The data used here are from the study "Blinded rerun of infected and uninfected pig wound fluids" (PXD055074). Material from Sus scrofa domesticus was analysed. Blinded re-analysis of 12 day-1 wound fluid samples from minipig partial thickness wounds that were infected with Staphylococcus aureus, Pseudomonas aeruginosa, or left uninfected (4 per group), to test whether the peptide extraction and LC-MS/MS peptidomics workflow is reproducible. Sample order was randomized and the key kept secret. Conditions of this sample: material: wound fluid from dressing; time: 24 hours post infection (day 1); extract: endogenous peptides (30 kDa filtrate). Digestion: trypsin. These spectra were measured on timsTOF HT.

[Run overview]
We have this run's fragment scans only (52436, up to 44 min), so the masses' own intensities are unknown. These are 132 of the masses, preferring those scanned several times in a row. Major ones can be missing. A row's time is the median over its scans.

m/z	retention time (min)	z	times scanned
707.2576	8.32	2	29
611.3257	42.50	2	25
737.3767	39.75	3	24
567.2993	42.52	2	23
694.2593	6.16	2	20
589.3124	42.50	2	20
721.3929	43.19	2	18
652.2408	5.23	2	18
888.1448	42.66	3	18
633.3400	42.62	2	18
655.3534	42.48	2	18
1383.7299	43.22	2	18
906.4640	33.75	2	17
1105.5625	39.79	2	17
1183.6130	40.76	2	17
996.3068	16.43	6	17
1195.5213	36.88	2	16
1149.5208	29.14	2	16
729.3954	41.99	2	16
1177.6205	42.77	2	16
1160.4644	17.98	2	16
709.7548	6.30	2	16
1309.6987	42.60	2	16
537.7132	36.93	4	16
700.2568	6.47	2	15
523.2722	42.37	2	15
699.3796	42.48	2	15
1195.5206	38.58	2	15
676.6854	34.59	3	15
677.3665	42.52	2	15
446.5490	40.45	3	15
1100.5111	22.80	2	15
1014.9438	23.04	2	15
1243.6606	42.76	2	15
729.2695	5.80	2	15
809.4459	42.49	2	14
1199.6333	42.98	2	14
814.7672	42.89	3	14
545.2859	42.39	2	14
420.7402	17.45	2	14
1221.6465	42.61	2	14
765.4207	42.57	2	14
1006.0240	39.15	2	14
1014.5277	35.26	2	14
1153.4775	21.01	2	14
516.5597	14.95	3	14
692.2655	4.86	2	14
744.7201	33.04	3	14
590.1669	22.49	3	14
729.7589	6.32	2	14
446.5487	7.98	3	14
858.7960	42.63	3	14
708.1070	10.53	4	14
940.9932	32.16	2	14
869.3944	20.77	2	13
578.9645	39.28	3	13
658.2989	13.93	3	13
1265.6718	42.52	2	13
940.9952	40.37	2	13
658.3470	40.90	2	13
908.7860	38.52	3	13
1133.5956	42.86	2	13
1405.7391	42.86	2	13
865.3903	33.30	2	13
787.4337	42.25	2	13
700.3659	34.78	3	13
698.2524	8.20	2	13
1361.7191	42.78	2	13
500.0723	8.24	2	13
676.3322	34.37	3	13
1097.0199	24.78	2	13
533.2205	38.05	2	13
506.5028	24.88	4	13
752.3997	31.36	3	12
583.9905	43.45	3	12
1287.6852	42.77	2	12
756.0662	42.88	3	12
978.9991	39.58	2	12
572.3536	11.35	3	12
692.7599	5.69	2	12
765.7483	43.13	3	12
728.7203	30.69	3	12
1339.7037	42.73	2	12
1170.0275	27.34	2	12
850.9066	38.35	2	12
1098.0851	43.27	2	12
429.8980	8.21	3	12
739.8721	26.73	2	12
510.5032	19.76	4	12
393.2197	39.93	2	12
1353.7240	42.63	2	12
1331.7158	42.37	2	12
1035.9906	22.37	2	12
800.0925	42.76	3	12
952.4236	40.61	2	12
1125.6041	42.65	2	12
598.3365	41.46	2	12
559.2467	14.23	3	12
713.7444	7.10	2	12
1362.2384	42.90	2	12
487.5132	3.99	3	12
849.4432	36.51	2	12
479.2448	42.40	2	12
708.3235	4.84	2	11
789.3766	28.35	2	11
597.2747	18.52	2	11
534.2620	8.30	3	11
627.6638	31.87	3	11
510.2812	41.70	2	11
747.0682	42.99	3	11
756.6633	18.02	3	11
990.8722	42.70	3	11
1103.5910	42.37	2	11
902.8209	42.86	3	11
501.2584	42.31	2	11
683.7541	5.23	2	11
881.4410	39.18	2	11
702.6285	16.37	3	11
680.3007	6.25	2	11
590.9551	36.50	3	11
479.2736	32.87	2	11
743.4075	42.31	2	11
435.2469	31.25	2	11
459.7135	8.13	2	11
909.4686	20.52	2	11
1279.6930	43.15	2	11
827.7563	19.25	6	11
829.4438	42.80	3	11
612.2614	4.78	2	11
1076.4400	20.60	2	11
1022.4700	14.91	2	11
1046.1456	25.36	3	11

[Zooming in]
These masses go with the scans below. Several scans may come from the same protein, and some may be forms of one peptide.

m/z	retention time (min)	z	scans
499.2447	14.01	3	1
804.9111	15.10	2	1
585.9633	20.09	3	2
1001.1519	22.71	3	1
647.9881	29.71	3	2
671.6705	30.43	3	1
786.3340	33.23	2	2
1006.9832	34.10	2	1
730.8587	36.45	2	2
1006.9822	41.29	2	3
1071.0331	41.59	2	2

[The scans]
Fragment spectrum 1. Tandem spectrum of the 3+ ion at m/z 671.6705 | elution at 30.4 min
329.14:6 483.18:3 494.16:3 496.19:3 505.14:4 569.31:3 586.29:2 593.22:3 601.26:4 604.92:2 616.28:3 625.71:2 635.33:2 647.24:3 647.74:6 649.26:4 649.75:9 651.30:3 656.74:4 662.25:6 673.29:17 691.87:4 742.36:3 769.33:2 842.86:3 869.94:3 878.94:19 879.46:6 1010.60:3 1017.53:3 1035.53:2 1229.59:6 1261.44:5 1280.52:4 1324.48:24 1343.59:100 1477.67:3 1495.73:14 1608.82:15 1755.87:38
Identified fragments: {"569.31": "y9 2+", "869.94": "y14-NH3 2+", "1495.73": "y12", "1608.82": "y13", "1755.87": "y14"}
Putative peptide: AWFIDNEEQEYIKTVK
Confidence: tentative

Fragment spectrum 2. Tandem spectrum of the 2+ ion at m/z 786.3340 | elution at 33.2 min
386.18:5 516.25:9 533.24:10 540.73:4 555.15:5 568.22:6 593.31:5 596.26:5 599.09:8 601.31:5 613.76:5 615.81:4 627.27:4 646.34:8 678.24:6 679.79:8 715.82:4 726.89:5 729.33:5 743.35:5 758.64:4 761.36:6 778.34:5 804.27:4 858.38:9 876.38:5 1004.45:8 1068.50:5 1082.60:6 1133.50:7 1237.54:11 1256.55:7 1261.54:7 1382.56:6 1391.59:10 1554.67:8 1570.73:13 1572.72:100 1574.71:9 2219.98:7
Identified fragments: {"386.18": "b3", "533.24": "b4", "568.22": "y4", "646.34": "b5", "743.35": "b6-H2O", "761.36": "b6", "858.38": "b7-NH3", "1004.45": "b8", "1133.50": "b9", "1261.54": "b10"}
Putative peptide: QAWFIDNEEQEY
Confidence: firm

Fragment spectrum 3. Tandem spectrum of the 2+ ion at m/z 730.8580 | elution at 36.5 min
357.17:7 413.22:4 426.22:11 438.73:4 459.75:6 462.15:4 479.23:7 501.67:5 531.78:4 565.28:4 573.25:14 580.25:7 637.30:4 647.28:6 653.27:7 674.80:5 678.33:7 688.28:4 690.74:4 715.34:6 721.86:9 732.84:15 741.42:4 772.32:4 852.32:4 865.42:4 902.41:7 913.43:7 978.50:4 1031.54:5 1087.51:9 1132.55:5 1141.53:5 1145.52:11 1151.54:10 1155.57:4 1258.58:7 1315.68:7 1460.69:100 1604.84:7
Identified fragments: {"573.25": "b6", "688.28": "b7", "721.86": "parent-H2O 2+", "902.41": "b9", "1132.55": "y10", "1145.52": "b11", "1258.58": "b12"}
Putative peptide: GLGTDEDTLNEILA
Confidence: good

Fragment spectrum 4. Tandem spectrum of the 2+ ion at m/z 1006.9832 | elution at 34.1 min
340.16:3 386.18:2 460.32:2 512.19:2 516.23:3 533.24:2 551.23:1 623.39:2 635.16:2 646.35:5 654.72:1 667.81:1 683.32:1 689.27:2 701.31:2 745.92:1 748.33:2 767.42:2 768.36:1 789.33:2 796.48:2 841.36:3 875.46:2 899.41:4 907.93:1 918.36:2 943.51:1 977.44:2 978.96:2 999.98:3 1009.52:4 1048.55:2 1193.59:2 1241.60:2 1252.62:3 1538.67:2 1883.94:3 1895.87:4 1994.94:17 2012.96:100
Against scan 2, the neutral mass is about 441.30 Da heavier. Recurring here: scan 2's b3, b4 and b5. Moved by the same mass: scan 2's y4 to 1009.52 (y8 here).
Identified fragments: {"386.18": "b3", "460.32": "y4", "516.23": "b4-NH3", "533.24": "b4", "646.35": "b5", "1009.52": "y8", "1252.62": "y10", "1895.87": "b15", "2012.96": "parent"}
Putative peptide: QAWFIDNEEQEYIKTV
Confidence: good

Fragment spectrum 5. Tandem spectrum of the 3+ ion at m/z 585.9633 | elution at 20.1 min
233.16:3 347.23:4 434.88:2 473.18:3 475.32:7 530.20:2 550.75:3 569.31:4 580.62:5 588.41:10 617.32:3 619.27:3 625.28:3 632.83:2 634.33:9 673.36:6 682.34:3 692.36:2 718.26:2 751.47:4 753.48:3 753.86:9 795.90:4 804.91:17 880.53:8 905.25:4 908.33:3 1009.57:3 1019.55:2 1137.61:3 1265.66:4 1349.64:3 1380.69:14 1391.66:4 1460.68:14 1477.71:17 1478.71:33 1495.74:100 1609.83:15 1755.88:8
Identified fragments: {"347.23": "y3", "475.32": "y4", "569.31": "y9 2+", "588.41": "y5", "619.27": "b5", "682.34": "y11-NH3 2+", "751.47": "y6", "795.90": "y13-H2O 2+", "804.91": "y13 2+", "880.53": "y7", "1137.61": "y9", "1380.69": "y11", "1391.66": "b11-H2O", "1477.71": "y12-H2O", "1478.71": "y12-NH3", "1495.74": "y12", "1755.88": "parent"}
Putative peptide: FIDNEEQEYIKTVK
Confidence: firm

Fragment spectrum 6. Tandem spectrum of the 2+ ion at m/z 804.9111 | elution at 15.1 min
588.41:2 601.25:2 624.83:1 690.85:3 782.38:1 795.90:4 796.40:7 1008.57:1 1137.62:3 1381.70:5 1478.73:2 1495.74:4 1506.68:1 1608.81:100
Compared with scan 5, this peptide measures about 147.06 Da lighter. The peaks in common include that scan's y5, y9 and y12.
Identified fragments: {"588.41": "y5", "601.25": "b5", "624.83": "y10-H2O 2+", "690.85": "y11 2+", "795.90": "parent-H2O 2+", "796.40": "parent-NH3 2+", "1008.57": "y8", "1137.62": "y9", "1478.73": "y12-NH3", "1495.74": "y12", "1608.81": "parent"}
Putative peptide: IDNEEQEYIKTVK
Confidence: good

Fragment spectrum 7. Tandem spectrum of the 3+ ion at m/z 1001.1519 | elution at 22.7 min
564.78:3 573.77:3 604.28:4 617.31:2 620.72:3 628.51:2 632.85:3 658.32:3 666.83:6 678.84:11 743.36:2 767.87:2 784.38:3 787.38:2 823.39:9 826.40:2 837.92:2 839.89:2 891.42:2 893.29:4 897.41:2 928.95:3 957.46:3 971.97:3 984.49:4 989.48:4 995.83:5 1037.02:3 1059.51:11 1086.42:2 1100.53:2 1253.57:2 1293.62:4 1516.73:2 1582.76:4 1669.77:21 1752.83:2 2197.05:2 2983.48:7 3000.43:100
Identified fragments: {"564.78": "y11-H2O 2+", "573.77": "y11 2+", "604.28": "y5", "658.32": "b14-NH3 2+", "666.83": "b14 2+", "678.84": "y13 2+", "743.36": "y14 2+", "823.39": "b17 2+", "826.40": "y16-H2O 2+", "891.42": "y8", "971.97": "b20 2+", "1059.51": "y10", "1516.73": "b16", "1669.77": "y16", "1752.83": "y17-H2O"}
Putative peptide: RGSVDTGPSSSLSTPSEPLSPASSLGEERN
Confidence: tentative

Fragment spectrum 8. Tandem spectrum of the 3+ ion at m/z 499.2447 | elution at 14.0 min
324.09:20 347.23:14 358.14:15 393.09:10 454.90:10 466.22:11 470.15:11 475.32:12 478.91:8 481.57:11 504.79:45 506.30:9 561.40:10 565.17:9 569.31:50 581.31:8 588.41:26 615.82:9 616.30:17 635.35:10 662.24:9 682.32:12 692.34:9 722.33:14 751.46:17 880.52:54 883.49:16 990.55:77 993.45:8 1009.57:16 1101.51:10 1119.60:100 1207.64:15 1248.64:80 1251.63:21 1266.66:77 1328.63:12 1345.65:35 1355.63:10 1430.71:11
Against scan 5, the neutral mass is about 260.16 Da lighter. Shared peaks include scan 5's y3, y4, y5, y6, y7 and y9 2+.
Identified fragments: {"347.23": "y3", "470.15": "b4-H2O", "475.32": "y4", "504.79": "y8 2+", "569.31": "y9 2+", "588.41": "y5", "751.46": "y6", "880.52": "y7", "990.55": "y8-H2O", "1119.60": "y9-H2O", "1248.64": "y10-H2O", "1266.66": "y10"}
Putative peptide: DNEEQEYIKTVK
Confidence: firm

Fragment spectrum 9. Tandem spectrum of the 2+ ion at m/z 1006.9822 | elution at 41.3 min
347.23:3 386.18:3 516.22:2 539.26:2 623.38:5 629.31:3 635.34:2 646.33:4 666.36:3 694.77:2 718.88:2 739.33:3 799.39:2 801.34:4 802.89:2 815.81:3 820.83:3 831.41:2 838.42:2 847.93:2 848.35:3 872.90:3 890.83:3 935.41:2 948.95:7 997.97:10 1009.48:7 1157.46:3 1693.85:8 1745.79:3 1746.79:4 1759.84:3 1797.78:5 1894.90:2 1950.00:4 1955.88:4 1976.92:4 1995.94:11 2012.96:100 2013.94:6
Identified fragments: {"347.23": "y3", "386.18": "b3", "516.22": "b4-NH3", "623.38": "y5", "629.31": "b5-NH3", "646.33": "b5", "997.97": "parent-H2O 2+", "2012.96": "parent"}
Putative peptide: QAWFIDNEEQEYIKTV
Confidence: good

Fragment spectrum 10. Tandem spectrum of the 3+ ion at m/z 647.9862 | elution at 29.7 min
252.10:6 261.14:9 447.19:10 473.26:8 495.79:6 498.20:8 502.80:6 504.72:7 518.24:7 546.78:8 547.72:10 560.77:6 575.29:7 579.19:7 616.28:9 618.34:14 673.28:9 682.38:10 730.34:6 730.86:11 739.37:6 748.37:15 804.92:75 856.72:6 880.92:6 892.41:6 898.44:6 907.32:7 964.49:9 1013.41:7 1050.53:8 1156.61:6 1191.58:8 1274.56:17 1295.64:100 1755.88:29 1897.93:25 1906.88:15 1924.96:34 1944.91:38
Identified fragments: {"495.79": "y8-H2O 2+", "739.37": "y12-H2O 2+", "748.37": "y12 2+", "804.92": "y13 2+", "898.44": "b14 2+", "1755.88": "y14"}
Putative peptide: WFIDNEEQEYIKTVK
Confidence: tentative

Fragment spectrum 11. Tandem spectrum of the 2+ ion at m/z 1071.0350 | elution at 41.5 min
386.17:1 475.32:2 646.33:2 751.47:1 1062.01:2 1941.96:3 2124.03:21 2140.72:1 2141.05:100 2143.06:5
Compared with scan 9, the neutral mass is about 128.11 Da heavier. Shared peaks include that scan's b3 and b5. Shifted by that mass: scan 9's y3 to 475.32 (y4 here), y5 to 751.47 (y6 here).
Identified fragments: {"386.17": "b3", "475.32": "y4", "646.33": "b5", "751.47": "y6", "1062.01": "parent-H2O 2+", "1941.96": "y15", "2141.05": "parent"}
Putative peptide: QAWFIDNEEQEYIKTVK
Confidence: good

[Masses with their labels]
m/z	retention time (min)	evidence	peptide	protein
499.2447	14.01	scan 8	DNEEQEYIKTVK	ANXA1
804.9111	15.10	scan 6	IDNEEQEYIKTVK	ANXA1
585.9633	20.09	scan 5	FIDNEEQEYIKTVK	ANXA1
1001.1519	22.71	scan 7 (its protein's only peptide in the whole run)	RGSVDTGPSSSLSTPSEPLSPASSLGEERN (uncertain)	Glycogen [starch] synthase (A0A8D0UKD8), if the peptide is right (rests on one peptide)
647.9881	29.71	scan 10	WFIDNEEQEYIKTVK (uncertain)	ANXA1, if the peptide is right
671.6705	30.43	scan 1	AWFIDNEEQEYIKTVK (uncertain)	ANXA1, if the peptide is right
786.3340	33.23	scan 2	QAWFIDNEEQEY	ANXA1
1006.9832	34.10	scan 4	QAWFIDNEEQEYIKTV	ANXA1
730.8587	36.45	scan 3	GLGTDEDTLNEILA	ANXA1
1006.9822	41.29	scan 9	QAWFIDNEEQEYIKTV	ANXA1
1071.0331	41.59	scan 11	QAWFIDNEEQEYIKTVK	ANXA1

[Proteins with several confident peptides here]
- Scans 2, 3, 4, 5, 6, 8, 9 and 11: 7 peptides of Annexin A1 (ANXA1, P19619). These scans cover residues 10-26 and 129-142 of its 346 residues. Scans 1 and 10 may belong here too.